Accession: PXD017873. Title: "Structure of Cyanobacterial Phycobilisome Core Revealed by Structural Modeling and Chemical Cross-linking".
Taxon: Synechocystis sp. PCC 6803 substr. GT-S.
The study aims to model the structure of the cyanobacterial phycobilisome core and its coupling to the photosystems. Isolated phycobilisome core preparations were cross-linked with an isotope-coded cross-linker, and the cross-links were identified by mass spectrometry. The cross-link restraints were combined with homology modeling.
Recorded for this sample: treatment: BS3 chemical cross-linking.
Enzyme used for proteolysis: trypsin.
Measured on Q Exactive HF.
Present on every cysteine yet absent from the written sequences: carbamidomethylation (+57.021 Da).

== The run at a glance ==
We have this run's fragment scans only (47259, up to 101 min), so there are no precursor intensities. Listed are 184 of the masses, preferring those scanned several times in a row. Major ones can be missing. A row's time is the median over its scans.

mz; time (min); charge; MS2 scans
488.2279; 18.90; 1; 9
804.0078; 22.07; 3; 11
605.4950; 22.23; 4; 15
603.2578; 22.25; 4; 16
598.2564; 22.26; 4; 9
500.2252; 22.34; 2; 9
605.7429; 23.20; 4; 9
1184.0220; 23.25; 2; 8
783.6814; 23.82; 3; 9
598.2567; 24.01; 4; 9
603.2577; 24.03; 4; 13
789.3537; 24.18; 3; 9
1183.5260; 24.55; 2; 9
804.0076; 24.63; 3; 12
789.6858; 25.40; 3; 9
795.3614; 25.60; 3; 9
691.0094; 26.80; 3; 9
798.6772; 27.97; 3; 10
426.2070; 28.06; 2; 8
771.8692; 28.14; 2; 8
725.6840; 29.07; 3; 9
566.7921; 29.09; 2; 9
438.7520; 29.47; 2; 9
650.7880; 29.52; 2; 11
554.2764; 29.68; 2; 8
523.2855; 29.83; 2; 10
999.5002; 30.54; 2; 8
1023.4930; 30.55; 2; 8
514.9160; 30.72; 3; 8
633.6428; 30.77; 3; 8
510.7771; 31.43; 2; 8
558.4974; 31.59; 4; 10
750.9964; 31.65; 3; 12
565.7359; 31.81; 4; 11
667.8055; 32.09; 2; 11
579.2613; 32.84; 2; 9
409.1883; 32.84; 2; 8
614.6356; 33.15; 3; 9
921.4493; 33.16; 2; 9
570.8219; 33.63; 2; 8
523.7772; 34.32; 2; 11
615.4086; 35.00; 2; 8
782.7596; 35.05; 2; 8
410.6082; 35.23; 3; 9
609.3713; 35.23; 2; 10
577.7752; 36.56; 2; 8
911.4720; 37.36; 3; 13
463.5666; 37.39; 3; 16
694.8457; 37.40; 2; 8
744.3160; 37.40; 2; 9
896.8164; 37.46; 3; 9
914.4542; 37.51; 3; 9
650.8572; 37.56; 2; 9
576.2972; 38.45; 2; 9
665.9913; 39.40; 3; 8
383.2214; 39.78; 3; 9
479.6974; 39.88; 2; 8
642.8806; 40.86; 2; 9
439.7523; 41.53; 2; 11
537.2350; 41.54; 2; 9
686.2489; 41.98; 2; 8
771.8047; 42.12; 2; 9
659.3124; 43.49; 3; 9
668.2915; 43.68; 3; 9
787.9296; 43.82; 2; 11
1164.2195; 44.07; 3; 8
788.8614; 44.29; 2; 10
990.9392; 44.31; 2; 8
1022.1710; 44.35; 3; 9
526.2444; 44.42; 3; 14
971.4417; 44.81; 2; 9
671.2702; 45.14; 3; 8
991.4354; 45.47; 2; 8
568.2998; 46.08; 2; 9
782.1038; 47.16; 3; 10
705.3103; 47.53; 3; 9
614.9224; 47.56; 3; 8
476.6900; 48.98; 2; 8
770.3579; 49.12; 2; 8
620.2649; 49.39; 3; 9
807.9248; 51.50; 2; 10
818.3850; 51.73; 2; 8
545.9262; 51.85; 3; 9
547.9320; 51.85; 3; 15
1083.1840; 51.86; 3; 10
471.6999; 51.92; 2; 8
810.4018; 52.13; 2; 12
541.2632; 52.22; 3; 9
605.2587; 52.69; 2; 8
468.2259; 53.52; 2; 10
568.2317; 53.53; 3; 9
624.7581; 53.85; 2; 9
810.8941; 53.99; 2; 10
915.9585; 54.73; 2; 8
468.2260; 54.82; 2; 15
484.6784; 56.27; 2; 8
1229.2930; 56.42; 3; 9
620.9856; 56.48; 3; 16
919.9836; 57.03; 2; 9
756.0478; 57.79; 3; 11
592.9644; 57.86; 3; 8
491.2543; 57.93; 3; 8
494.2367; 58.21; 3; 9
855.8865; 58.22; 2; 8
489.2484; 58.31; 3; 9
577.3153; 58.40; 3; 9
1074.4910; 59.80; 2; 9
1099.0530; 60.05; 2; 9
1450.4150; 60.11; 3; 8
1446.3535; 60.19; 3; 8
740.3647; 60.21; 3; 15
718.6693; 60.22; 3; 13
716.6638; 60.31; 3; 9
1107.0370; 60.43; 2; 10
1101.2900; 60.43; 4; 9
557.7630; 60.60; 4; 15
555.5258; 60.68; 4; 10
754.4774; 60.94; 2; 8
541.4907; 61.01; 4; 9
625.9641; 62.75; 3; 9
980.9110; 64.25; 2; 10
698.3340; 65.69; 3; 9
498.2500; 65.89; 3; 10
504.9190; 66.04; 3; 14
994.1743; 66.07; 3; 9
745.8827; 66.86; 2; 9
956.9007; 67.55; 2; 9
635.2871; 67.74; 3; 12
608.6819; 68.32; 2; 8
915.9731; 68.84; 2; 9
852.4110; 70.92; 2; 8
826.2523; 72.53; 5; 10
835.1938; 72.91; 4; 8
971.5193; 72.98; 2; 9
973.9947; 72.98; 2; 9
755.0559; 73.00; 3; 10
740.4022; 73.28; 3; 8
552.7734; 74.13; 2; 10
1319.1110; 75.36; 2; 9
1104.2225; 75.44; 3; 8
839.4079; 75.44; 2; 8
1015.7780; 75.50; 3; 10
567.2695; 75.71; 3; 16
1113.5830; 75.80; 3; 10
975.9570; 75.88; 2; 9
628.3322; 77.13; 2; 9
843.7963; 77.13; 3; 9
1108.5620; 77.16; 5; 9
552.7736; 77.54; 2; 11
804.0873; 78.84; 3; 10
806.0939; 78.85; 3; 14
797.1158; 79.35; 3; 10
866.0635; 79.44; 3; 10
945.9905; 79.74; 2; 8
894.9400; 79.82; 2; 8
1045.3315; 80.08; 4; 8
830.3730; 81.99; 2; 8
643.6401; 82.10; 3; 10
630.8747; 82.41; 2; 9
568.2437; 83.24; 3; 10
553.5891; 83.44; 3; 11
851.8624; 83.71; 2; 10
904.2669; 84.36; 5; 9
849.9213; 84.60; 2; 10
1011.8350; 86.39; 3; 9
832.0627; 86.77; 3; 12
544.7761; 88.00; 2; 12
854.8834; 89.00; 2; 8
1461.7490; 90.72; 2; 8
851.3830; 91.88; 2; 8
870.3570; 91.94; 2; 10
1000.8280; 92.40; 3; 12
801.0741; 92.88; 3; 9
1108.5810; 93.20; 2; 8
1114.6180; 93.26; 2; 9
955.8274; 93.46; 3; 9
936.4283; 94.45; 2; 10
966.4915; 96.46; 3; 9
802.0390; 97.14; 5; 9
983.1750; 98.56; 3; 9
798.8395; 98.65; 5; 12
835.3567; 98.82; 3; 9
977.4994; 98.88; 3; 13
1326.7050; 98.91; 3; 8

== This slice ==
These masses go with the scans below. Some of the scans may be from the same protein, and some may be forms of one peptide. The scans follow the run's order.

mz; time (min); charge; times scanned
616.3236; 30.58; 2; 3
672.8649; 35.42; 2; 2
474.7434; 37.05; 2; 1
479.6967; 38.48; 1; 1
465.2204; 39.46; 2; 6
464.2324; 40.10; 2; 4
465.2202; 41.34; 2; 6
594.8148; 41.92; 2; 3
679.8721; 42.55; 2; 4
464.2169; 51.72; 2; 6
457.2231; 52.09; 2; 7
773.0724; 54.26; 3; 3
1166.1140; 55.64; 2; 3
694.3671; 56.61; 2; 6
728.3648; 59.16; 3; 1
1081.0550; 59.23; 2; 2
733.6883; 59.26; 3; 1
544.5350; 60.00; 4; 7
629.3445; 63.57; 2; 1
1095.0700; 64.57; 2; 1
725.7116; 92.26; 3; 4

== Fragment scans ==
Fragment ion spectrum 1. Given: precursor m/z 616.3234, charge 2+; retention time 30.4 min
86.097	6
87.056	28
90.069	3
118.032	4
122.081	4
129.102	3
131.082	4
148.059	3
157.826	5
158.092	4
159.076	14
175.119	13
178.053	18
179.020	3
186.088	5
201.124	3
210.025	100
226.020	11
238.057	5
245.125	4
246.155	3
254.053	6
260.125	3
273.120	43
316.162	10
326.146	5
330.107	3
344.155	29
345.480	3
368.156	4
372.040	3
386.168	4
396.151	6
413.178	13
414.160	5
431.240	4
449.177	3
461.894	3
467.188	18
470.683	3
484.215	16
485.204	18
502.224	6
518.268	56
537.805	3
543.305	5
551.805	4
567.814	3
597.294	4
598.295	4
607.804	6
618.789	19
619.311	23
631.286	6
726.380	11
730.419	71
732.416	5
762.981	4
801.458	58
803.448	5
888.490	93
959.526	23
Ranking:
1) TGNASAIVSNAAR (0.99)
Annotated peaks: 175.119 y1; 246.155 y2; 431.240 y4; 518.268 y5; 730.419 y7; 801.458 y8; 888.490 y9; 959.526 y10; 159.076 b2; 273.120 b3; 344.155 b4; 502.224 b6; 158.092 y1-NH3; 326.146 b4-H2O; 413.178 b5-H2O; 414.160 b5-NH3; 484.215 b6-H2O; 485.204 b6-NH3; 597.294 b7-H2O; 131.082 a2; 245.125 a3; 316.162 a4; 607.804 precursor-NH3++; 186.088 int NA; 86.097 imm L/I; 87.056 imm N

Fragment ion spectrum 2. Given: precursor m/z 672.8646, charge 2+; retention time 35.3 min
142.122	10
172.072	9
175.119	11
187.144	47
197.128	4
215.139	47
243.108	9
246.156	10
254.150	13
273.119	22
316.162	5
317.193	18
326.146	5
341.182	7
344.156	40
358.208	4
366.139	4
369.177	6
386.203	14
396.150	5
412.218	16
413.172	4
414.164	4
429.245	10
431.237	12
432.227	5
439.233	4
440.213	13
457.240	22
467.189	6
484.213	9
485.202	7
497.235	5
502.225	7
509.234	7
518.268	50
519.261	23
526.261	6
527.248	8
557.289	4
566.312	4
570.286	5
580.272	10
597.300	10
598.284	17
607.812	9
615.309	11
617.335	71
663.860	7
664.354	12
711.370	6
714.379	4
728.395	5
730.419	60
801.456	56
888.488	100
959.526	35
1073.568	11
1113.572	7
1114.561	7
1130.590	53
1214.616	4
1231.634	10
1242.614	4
Compared with scan 1, this peptide measures about 113.08 Da heavier. Shared peaks include scan 1's y1, y2, y4, y5, y7, y8, y9 and y10. Shifted by that mass: scan 1's b3 to 386.203 (b4 here), b4 to 457.240 (b5 here), b6 to 615.309 (b7 here).
Ranking:
1) ITGNASAIVSNAAR (0.99)
Annotated peaks: 175.119 y1; 246.156 y2; 317.193 y3; 431.237 y4; 518.268 y5; 617.335 y6; 730.419 y7; 801.456 y8; 888.488 y9; 959.526 y10; 1073.568 y11; 1130.590 y12; 1231.634 y13; 215.139 b2; 386.203 b4; 457.240 b5; 615.309 b7; 728.395 b8; 1113.572 y12-NH3; 557.289 y12-NH3++; 1214.616 y13-NH3; 607.812 y13-NH3++; 197.128 b2-H2O; 254.150 b3-H2O; 369.177 b4-NH3; 439.233 b5-H2O; 440.213 b5-NH3; 526.261 b6-H2O; 527.248 b6-NH3; 597.300 b7-H2O; 598.284 b7-NH3; 711.370 b8-NH3; 187.144 a2; 358.208 a4; 429.245 a5; 663.860 precursor-H2O++; 664.354 precursor-NH3++; 172.072 int GN; 243.108 int GNA; 273.119 int TGN; 344.156 int TGNA

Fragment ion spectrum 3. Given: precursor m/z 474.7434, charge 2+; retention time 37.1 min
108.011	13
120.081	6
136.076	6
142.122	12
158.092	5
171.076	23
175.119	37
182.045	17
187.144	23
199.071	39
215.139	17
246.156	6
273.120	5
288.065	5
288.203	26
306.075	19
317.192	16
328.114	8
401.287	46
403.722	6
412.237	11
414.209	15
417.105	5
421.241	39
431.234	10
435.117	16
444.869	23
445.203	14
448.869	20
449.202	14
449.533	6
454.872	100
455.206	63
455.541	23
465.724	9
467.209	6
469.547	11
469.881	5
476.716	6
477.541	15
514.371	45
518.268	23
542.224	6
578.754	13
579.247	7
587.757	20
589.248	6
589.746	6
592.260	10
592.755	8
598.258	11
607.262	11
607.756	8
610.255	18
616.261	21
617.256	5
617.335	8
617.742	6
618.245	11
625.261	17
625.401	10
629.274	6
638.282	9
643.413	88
Ranking:
1) [Carbamyl]-DM[Oxidation]EIILR (0.85)
2) something else (0.15)
Annotated peaks: 175.119 y1; 288.203 y2; 401.287 y3; 514.371 y4; 643.413 y5; 306.075 b2; 435.117 b3; 158.092 y1-NH3; 625.401 y5-H2O; 288.065 b2-H2O; 417.105 b3-H2O

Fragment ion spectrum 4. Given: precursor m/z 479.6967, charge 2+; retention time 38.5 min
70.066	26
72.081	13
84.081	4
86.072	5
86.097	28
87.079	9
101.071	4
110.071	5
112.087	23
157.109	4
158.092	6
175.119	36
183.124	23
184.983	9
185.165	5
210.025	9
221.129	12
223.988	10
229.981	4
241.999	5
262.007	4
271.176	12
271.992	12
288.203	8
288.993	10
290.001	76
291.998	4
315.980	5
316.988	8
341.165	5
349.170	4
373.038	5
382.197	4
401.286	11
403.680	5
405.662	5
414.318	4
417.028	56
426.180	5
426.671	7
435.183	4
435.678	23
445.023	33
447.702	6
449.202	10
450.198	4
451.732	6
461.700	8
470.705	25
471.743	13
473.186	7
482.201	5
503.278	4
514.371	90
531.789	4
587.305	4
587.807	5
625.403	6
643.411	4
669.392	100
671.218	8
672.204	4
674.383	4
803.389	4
Compared with scan 3, this peptide measures about 9.91 Da heavier. The peaks in common include that scan's y1, y2, y3, y4 and y5. Moved by the same mass: that scan's b2 to 315.980, b3 to 445.023.
Ranking:
1) DM[Oxidation]EIILR plus an iron(III) ion in place of three protons (+52.911 Da), site not determined (0.90)
Annotated peaks: 175.119 y1; 288.203 y2; 401.286 y3; 514.371 y4; 643.411 y5; 315.980 b2; 445.023 b3; 157.109 y1-H2O; 158.092 y1-NH3; 271.176 y2-NH3; 625.403 y5-H2O; 417.028 a3; 86.097 imm L/I; 112.087 imm R-NH3

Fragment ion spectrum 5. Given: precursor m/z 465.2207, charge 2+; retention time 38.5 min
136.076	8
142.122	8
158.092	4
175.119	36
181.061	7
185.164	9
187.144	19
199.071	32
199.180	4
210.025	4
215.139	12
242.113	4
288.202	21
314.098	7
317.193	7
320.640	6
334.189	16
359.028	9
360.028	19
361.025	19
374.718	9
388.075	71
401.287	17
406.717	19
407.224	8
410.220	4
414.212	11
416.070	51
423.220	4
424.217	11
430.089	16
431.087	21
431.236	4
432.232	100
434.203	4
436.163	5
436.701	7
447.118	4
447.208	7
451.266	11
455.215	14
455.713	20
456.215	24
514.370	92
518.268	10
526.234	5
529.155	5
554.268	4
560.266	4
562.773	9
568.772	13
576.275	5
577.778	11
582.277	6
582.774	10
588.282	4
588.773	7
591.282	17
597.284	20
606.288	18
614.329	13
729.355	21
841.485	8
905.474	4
Relative to scan 3, the neutral mass is about 19.05 Da lighter. The peaks in common include scan 3's y1, y2, y3 and y4. Moved by the same mass: that scan's b3 to 416.070.
Ranking:
1) DM[Oxidation]EIILR + an aluminium ion in place of three protons (+23.958 Da) (site open) (0.90)
Annotated peaks: 175.119 y1; 288.202 y2; 401.287 y3; 514.370 y4; 334.189 y5++; 416.070 b3; 529.155 b4; 158.092 y1-NH3; 199.071 b2-CH4SO; 388.075 a3; 456.215 precursor-H2O++

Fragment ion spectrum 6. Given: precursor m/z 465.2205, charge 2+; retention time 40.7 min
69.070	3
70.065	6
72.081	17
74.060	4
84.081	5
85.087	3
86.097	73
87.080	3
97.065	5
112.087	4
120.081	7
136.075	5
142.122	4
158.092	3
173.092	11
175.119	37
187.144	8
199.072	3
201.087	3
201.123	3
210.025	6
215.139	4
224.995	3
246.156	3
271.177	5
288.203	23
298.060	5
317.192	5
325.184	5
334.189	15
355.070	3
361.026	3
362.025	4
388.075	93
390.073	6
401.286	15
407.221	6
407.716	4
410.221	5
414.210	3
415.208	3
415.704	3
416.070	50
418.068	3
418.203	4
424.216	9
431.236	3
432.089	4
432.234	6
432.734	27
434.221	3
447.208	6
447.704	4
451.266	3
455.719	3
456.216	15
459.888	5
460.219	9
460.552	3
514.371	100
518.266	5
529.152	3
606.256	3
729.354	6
Same precursor as scan 5, but 2 min later. The peaks in common include scan 5's b3, b4, y1, y2, y3, y4 and y5++.
Ranking:
1) DM[Oxidation]EIILR and an aluminium ion in place of three protons (+23.958 Da), position not fixed by the fragments (0.90)
Annotated peaks: 175.119 y1; 288.203 y2; 401.286 y3; 514.371 y4; 334.189 y5++; 416.070 b3; 529.152 b4; 158.092 y1-NH3; 271.177 y2-NH3; 325.184 y5-H2O++; 199.072 b2-CH4SO; 388.075 a3; 456.216 precursor-H2O++; 86.097 imm L/I; 112.087 imm R-NH3

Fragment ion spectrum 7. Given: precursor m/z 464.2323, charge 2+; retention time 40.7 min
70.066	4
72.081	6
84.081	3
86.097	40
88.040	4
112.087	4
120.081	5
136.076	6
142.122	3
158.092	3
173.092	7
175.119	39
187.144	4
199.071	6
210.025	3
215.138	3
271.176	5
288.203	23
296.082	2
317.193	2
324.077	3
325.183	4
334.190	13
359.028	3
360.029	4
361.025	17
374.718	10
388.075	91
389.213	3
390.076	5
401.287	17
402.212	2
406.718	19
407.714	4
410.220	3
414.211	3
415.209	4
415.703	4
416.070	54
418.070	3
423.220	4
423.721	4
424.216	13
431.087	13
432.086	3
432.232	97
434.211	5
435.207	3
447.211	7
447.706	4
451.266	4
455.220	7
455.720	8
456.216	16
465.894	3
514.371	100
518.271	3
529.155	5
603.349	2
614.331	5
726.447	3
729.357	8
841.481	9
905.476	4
Compared with scan 6, the neutral mass is about 1.98 Da lighter. Recurring here: scan 6's y1, y2, y3 and y4.
Ranking:
1) DM[Oxidation]EIILR + a sodium ion in place of a proton (+21.982 Da) (site open) (0.90)
Annotated peaks: 175.119 y1; 288.203 y2; 401.287 y3; 514.371 y4; 406.718 y6++; 158.092 y1-NH3; 271.176 y2-NH3; 374.718 y6-CH4SO++; 199.071 b2-CH4SO; 88.040 a1; 432.232 precursor-CH4SO++; 455.720 precursor-NH3++; 86.097 imm L/I; 112.087 imm R-NH3

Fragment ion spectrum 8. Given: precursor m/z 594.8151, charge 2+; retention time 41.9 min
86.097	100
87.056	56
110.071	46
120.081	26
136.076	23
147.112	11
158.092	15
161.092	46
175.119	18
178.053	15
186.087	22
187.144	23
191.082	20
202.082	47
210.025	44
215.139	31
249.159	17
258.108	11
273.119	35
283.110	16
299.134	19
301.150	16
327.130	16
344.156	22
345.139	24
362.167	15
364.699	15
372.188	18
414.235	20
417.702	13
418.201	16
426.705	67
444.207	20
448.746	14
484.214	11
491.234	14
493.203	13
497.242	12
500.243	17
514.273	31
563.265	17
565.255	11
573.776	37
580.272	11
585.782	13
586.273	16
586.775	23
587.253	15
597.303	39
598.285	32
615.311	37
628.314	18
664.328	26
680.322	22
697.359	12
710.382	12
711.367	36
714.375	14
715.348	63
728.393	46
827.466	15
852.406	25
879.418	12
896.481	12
Against scan 2, the neutral mass is about 156.10 Da lighter. Recurring here: that scan's b2, b7 and b8. Moved by the same mass: scan 2's y3 to 161.092 (y2 here), y5 to 362.167 (y4 here).
Ranking:
1) ITGNASAIVSNAA (0.90)
Annotated peaks: 161.092 y2; 362.167 y4; 215.139 b2; 615.311 b7; 728.393 b8; 827.466 b9; 258.108 y3-NH3; 344.156 y4-H2O; 345.139 y4-NH3; 444.207 y5-NH3; 714.375 y8-H2O; 597.303 b7-H2O; 598.285 b7-NH3; 710.382 b8-H2O; 711.367 b8-NH3; 896.481 b10-H2O; 187.144 a2; 273.119 int TGN; 301.150 int VSN; 372.188 int VSNA; 414.235 int IVSN; 86.097 imm L/I; 87.056 imm N

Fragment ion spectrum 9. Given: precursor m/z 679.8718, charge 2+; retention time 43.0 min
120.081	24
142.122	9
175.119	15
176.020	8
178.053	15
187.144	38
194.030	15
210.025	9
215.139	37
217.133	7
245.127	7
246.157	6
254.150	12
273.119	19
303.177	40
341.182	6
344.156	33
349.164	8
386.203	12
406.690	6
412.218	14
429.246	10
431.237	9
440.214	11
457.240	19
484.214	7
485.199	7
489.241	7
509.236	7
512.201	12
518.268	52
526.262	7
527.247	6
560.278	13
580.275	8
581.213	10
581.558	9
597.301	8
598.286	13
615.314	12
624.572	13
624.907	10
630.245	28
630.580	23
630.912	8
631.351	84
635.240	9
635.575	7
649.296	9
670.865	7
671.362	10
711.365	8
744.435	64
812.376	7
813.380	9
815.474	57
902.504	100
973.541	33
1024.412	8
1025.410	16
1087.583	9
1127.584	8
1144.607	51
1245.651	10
Ranking: no reliable match

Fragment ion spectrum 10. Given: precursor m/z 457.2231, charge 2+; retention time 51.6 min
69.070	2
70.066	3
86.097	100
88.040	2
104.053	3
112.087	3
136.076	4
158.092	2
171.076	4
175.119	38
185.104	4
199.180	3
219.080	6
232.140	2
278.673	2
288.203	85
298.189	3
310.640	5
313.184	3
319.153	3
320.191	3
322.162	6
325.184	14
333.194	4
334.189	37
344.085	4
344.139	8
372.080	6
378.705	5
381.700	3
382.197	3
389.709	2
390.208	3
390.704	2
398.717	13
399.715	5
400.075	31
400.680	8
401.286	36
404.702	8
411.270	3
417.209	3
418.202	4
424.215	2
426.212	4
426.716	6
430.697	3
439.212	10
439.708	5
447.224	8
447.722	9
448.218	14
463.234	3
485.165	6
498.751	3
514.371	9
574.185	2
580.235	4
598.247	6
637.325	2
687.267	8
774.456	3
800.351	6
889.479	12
Compared with scan 6, this peptide measures about 15.99 Da lighter. The peaks in common include scan 6's y1, y2, y3, y4 and y5++. Moved by the same mass: scan 6's b3 to 400.075.
Ranking:
1) DMEIILR with an aluminium ion in place of three protons (+23.958 Da) (unlocalised) (0.90)
Annotated peaks: 175.119 y1; 288.203 y2; 401.286 y3; 514.371 y4; 334.189 y5++; 400.075 b3; 158.092 y1-NH3; 325.184 y5-H2O++; 390.704 y6-H2O++; 88.040 a1; 219.080 a2; 372.080 a3; 448.218 precursor-H2O++; 86.097 imm L/I; 104.053 imm M; 112.087 imm R-NH3

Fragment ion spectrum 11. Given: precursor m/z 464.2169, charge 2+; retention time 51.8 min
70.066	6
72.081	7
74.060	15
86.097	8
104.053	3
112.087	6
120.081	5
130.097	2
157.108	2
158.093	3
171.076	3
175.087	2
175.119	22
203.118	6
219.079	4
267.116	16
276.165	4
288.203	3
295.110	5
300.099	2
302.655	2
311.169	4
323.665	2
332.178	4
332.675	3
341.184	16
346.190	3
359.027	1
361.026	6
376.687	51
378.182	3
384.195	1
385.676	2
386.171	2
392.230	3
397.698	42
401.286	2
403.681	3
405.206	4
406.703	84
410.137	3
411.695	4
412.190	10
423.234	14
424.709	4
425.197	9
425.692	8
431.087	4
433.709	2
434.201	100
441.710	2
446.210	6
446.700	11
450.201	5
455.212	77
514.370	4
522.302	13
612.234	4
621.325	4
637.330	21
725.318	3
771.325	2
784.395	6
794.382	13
Ranking: unassigned

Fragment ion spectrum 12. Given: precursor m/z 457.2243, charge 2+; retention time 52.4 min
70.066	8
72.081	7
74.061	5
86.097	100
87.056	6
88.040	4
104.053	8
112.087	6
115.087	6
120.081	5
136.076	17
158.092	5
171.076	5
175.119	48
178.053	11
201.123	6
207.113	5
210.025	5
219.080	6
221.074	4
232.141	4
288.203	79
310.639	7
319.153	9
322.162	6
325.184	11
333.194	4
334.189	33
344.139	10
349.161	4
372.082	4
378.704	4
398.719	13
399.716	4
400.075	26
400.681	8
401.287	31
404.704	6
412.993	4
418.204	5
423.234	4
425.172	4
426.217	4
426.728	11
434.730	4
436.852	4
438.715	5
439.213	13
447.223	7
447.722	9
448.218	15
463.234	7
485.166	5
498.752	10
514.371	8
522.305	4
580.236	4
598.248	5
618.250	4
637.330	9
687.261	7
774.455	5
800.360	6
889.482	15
The same precursor as scan 10. A modification may sit on another residue here, which would move the fragments between the two sites. The peaks in common include that scan's b3, y1, y2, y3 and y4.
Ranking:
1) DMEIILR with an aluminium ion in place of three protons (+23.958 Da) (unlocalised) (0.90)
Annotated peaks: 175.119 y1; 288.203 y2; 401.287 y3; 514.371 y4; 774.455 y6; 400.075 b3; 158.092 y1-NH3; 372.082 a3; 448.218 precursor-H2O++; 86.097 imm L/I; 104.053 imm M; 112.087 imm R-NH3

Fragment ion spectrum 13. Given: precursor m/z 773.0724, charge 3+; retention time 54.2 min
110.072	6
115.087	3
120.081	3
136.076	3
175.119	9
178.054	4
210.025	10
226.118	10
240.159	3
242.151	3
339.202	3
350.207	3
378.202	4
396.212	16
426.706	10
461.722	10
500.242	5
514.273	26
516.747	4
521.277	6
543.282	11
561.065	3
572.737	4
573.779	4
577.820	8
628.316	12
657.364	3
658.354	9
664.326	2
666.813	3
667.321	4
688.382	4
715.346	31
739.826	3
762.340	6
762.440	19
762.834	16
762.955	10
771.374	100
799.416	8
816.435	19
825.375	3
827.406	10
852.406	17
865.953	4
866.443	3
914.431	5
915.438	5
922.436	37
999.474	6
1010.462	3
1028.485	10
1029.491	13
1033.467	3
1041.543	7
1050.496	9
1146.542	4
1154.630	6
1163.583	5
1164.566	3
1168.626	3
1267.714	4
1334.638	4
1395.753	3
Ranking:
1) RALFAEQPQLIQPGGNAYTSR (0.90)
Annotated peaks: 175.119 y1; 922.436 y9; 461.722 y9++; 1050.496 y10; 1163.583 y11; 688.382 b6; 816.435 b7; 1041.543 b9; 521.277 b9++; 1154.630 b10; 577.820 b10++; 1267.714 b11; 1033.467 y10-NH3; 516.747 y10-H2O++; 1146.542 y11-NH3; 573.779 y11-NH3++; 799.416 b7-NH3; 339.202 int PQL; 120.081 imm F; 136.076 imm Y

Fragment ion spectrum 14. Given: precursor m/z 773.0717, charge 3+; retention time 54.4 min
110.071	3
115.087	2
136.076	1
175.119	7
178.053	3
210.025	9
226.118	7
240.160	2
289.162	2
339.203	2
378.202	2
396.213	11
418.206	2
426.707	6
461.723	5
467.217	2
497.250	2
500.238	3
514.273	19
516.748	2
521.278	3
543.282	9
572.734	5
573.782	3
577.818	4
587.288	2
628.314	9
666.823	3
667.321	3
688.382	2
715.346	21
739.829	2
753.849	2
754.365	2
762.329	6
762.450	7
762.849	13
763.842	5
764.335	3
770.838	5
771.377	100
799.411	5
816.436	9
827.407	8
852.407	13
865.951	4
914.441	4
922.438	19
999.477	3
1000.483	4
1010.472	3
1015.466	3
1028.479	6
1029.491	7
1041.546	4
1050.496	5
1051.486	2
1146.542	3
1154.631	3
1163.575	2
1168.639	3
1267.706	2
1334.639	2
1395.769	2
The same precursor as scan 13 and at about the same time. Recurring here: that scan's b10, b10++, b11, y1, y9, y9++, y10 and y11.
Ranking:
1) RALFAEQPQLIQPGGNAYTSR (0.90)
Annotated peaks: 175.119 y1; 922.438 y9; 461.723 y9++; 1050.496 y10; 1163.575 y11; 688.382 b6; 816.436 b7; 1041.546 b9; 521.278 b9++; 1154.631 b10; 577.818 b10++; 1267.706 b11; 1395.769 b12; 516.748 y10-H2O++; 573.782 y11-NH3++; 799.411 b7-NH3; 136.076 imm Y

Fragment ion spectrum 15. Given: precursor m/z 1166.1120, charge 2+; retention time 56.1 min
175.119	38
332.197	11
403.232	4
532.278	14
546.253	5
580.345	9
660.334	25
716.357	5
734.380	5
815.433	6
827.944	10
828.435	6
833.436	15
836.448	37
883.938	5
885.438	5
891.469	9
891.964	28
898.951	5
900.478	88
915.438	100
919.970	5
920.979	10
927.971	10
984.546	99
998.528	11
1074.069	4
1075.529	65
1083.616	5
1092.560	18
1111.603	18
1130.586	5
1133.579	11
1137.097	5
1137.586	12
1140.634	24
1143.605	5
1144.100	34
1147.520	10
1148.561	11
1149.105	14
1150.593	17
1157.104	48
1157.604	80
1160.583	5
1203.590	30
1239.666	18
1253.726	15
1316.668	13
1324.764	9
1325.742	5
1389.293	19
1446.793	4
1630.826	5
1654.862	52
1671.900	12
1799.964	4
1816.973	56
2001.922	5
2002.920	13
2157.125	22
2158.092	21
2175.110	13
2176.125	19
Ranking:
1) ALFAEQPQLIQPGGNAYTSR[Methyl]R (0.80)
2) something else (0.20)
Annotated peaks: 175.119 y1; 1092.560 y10; 1446.793 y13; 1671.900 y15; 836.448 y15++; 1799.964 y16; 900.478 y16++; 1074.069 y19++; 1130.586 y20++; 332.197 b3; 403.232 b4; 532.278 b5; 660.334 b6; 885.438 b8; 998.528 b9; 1111.603 b10; 1239.666 b11; 2157.125 b20; 1075.529 y10-NH3; 1203.590 y11-NH3; 1316.668 y12-NH3; 1654.862 y15-NH3; 827.944 y15-NH3++; 891.469 y16-H2O++; 891.964 y16-NH3++; 1083.616 a10; 1157.104 precursor-H2O++; 1157.604 precursor-NH3++; 580.345 int PQLIQ

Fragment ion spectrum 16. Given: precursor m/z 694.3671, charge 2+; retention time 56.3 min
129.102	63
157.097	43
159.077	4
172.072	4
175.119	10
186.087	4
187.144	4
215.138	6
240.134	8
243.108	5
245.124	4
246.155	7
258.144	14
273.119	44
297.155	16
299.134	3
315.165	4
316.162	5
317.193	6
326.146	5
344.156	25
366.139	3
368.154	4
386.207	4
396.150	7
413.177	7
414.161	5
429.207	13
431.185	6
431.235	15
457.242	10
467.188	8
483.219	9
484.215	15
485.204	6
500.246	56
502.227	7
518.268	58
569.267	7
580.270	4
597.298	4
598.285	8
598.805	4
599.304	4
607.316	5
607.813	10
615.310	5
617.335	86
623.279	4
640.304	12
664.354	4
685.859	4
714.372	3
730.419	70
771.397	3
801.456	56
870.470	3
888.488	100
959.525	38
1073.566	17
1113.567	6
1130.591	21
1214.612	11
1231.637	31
Relative to scan 2, this peptide measures about 43.01 Da heavier. Shared peaks include that scan's y6, y7, y8, y9, y10, y11, y12 and y13. Shifted by that mass: that scan's b2 to 258.144, b4 to 429.207, b5 to 500.246, b8 to 771.397.
Ranking:
1) [Carbamyl]-ITGNASAIVSNAAR (0.85)
2) something else (0.15)
Annotated peaks: 175.119 y1; 246.155 y2; 317.193 y3; 431.235 y4; 518.268 y5; 617.335 y6; 730.419 y7; 801.456 y8; 888.488 y9; 959.525 y10; 1073.566 y11; 1130.591 y12; 1231.637 y13; 157.097 b1; 258.144 b2; 315.165 b3; 429.207 b4; 500.246 b5; 771.397 b8; 870.470 b9; 1113.567 y12-NH3; 1214.612 y13-NH3; 607.316 y13-H2O++; 607.813 y13-NH3++; 240.134 b2-H2O; 297.155 b3-H2O; 483.219 b5-NH3; 569.267 b6-H2O; 640.304 b7-H2O; 129.102 a1; 685.859 precursor-NH3++; 159.077 int TG; 172.072 int GN; 186.087 int NA; 243.108 int GNA; 273.119 int TGN; 344.156 int TGNA

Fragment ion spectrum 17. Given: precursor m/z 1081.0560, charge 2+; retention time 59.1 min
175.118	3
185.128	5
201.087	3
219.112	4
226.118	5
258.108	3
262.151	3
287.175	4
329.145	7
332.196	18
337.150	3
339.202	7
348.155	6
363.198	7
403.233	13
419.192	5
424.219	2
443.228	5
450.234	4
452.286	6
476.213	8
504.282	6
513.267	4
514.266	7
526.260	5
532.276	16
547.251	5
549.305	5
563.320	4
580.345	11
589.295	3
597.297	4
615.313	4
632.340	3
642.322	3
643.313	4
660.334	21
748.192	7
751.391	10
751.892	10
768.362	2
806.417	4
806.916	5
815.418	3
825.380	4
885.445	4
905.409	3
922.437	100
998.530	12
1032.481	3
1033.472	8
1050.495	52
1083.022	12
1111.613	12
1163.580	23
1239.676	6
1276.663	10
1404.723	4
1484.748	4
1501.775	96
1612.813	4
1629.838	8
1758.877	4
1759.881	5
Against scan 14, this peptide measures about 156.10 Da lighter. Recurring here: scan 14's y1, y9, y10 and y11. Moved by the same mass: that scan's b6 to 532.276 (b5 here), b7 to 660.334 (b6 here), b9 to 885.445 (b8 here), b10 to 998.530 (b9 here), b11 to 1111.613 (b10 here).
Ranking:
1) ALFAEQPQLIQPGGNAYTSR (0.99)
Annotated peaks: 175.118 y1; 262.151 y2; 363.198 y3; 526.260 y4; 597.297 y5; 768.362 y7; 825.380 y8; 922.437 y9; 1050.495 y10; 1163.580 y11; 1276.663 y12; 1404.723 y13; 1501.775 y14; 751.391 y14++; 1629.838 y15; 815.418 y15++; 1758.877 y16; 185.128 b2; 332.196 b3; 403.233 b4; 532.276 b5; 660.334 b6; 885.445 b8; 998.530 b9; 1111.613 b10; 1239.676 b11; 905.409 y9-NH3; 1032.481 y10-H2O; 1033.472 y10-NH3; 1484.748 y14-NH3; 1612.813 y15-NH3; 806.417 y15-H2O++; 514.266 b5-H2O; 642.322 b6-H2O; 643.313 b6-NH3; 504.282 a5; 632.340 a6; 201.087 int AE; 219.112 int FA; 226.118 int QP; 258.108 int EQ; 329.145 int AEQ; 339.202 int PQL; 348.155 int FAE; 452.286 int PQLI; 476.213 int FAEQ; 580.345 int PQLIQ; 751.892 y14++ 13C; 806.916 y15-H2O++ 13C; 1759.881 y16 13C

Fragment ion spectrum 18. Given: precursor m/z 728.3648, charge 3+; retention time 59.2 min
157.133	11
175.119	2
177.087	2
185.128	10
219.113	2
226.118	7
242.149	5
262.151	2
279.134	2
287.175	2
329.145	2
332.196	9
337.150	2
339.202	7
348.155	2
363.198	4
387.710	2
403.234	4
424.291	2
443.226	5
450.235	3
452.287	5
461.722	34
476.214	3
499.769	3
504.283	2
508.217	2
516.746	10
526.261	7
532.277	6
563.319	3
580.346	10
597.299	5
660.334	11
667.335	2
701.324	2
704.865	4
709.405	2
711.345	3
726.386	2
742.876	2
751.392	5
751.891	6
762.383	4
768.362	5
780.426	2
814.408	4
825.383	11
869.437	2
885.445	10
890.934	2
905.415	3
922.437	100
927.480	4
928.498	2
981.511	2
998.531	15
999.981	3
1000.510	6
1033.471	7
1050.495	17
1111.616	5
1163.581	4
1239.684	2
Ranking: no peptide assigned

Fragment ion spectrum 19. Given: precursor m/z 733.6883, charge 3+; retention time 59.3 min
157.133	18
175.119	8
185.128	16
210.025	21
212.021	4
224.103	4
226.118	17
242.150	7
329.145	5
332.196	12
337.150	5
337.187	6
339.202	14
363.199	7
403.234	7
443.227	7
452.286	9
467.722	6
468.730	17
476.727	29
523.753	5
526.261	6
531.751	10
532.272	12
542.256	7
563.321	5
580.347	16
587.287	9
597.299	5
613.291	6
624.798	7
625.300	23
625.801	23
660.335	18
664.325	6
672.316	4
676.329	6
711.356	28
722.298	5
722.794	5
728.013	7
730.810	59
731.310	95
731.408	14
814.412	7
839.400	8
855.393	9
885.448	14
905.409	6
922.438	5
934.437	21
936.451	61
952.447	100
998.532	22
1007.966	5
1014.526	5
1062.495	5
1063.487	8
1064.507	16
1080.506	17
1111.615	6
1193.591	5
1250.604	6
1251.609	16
Ranking: no confident match

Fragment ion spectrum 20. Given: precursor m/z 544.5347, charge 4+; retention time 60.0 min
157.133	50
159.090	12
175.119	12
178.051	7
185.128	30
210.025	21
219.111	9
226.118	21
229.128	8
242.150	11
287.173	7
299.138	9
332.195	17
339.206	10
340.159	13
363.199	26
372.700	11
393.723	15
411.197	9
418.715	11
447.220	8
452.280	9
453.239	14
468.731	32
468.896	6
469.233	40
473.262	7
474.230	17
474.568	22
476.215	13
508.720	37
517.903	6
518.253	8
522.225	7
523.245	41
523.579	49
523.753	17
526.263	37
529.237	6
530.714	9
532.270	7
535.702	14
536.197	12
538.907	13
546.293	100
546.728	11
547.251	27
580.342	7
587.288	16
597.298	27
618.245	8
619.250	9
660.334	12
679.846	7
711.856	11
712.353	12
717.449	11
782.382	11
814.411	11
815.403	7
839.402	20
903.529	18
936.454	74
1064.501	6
Ranking: none found

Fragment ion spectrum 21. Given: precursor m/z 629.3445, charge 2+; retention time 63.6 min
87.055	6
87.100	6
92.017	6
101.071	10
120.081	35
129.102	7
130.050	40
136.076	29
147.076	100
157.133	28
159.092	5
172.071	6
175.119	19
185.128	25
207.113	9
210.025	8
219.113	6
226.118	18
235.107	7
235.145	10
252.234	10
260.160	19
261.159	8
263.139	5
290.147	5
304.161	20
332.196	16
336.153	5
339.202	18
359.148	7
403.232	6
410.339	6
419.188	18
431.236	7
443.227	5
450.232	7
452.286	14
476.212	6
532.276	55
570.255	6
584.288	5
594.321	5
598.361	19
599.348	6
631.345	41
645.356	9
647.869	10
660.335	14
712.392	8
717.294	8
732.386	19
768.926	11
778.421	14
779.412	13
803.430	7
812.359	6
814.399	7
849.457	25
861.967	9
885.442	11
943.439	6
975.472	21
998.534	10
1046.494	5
Relative to scan 17, this peptide measures about 903.42 Da lighter. Recurring here: scan 17's b2, b3, b4, b5, b6, b8 and b9. Shifted by that mass: scan 17's y10 to 147.076 (y1 here), y11 to 260.160 (y2 here), y14 to 598.361 (y5 here).
Ranking:
1) ALFAEQPQLIQ (0.99)
Annotated peaks: 147.076 y1; 260.160 y2; 598.361 y5; 185.128 b2; 332.196 b3; 403.232 b4; 532.276 b5; 660.335 b6; 885.442 b8; 998.534 b9; 130.050 y1-NH3; 157.133 a2; 219.113 int FA; 226.118 int QP; 261.159 int LF; 339.202 int PQL; 452.286 int PQLI; 476.212 int FAEQ; 101.071 imm Q; 120.081 imm F

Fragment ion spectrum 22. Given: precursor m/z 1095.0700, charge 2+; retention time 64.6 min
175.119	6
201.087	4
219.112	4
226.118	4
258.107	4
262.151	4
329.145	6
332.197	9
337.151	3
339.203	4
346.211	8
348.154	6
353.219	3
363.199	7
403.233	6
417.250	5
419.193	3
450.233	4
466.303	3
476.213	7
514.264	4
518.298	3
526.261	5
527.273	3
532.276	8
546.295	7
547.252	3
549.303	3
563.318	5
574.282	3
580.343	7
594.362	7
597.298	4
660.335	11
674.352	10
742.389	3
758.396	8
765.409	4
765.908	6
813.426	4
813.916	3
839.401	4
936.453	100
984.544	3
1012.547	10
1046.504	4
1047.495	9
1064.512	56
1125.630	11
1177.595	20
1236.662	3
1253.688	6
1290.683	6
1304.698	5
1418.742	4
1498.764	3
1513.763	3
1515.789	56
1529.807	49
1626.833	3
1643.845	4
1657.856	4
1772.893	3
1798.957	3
Ranking: unknown

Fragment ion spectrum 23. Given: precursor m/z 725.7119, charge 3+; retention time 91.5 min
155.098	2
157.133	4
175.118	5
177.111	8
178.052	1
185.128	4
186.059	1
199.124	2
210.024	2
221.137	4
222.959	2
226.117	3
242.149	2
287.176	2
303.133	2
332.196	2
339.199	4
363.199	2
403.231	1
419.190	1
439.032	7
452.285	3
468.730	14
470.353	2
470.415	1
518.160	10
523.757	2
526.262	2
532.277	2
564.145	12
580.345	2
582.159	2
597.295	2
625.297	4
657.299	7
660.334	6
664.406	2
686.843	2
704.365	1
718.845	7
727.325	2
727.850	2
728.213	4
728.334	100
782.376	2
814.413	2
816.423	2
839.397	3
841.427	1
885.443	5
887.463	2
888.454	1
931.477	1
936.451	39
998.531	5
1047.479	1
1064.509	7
Ranking: no reliable match

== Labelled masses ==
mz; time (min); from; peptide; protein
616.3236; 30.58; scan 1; TGNASAIVSNAAR; cpcB
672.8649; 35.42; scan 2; ITGNASAIVSNAAR; cpcB
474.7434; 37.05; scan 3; [Carbamyl]-DM[Oxidation]EIILR; cpcB
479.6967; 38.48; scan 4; DM[Oxidation]EIILR with an iron(III) ion in place of three protons (+52.911 Da) (unlocalised); cpcB
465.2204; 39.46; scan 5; DM[Oxidation]EIILR, carrying an aluminium ion in place of three protons (+23.958 Da) at an undetermined site; cpcB
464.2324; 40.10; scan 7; DM[Oxidation]EIILR plus a sodium ion in place of a proton (+21.982 Da), site not determined; cpcB
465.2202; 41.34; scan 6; DM[Oxidation]EIILR with an aluminium ion in place of three protons (+23.958 Da) (unlocalised); cpcB
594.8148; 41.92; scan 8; ITGNASAIVSNAA; cpcB
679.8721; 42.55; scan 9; unknown; -
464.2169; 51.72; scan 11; unknown; -
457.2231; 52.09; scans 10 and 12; DMEIILR with an aluminium ion in place of three protons (+23.958 Da) (unlocalised); cpcB
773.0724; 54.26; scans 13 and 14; RALFAEQPQLIQPGGNAYTSR; cpcB
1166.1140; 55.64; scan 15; ALFAEQPQLIQPGGNAYTSR[Methyl]R (uncertain); cpcB, if the peptide is right
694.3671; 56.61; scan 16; [Carbamyl]-ITGNASAIVSNAAR; cpcB
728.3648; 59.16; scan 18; unknown; -
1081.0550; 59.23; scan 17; ALFAEQPQLIQPGGNAYTSR; cpcB
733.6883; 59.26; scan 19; unknown; -
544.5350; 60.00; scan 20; unknown; -
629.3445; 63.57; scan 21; ALFAEQPQLIQ; cpcB
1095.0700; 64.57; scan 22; unknown; -
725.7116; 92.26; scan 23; unknown; -

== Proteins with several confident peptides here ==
- Scans 1, 2, 3, 4, 5, 6, 7, 8, 10, 12, 13, 14, 16, 17 and 21: 7 peptides of C-phycocyanin beta subunit (cpcB, Q54714). These scans cover residues 44-77 and 85-91 of its 172 residues. Scan 15 may belong here too.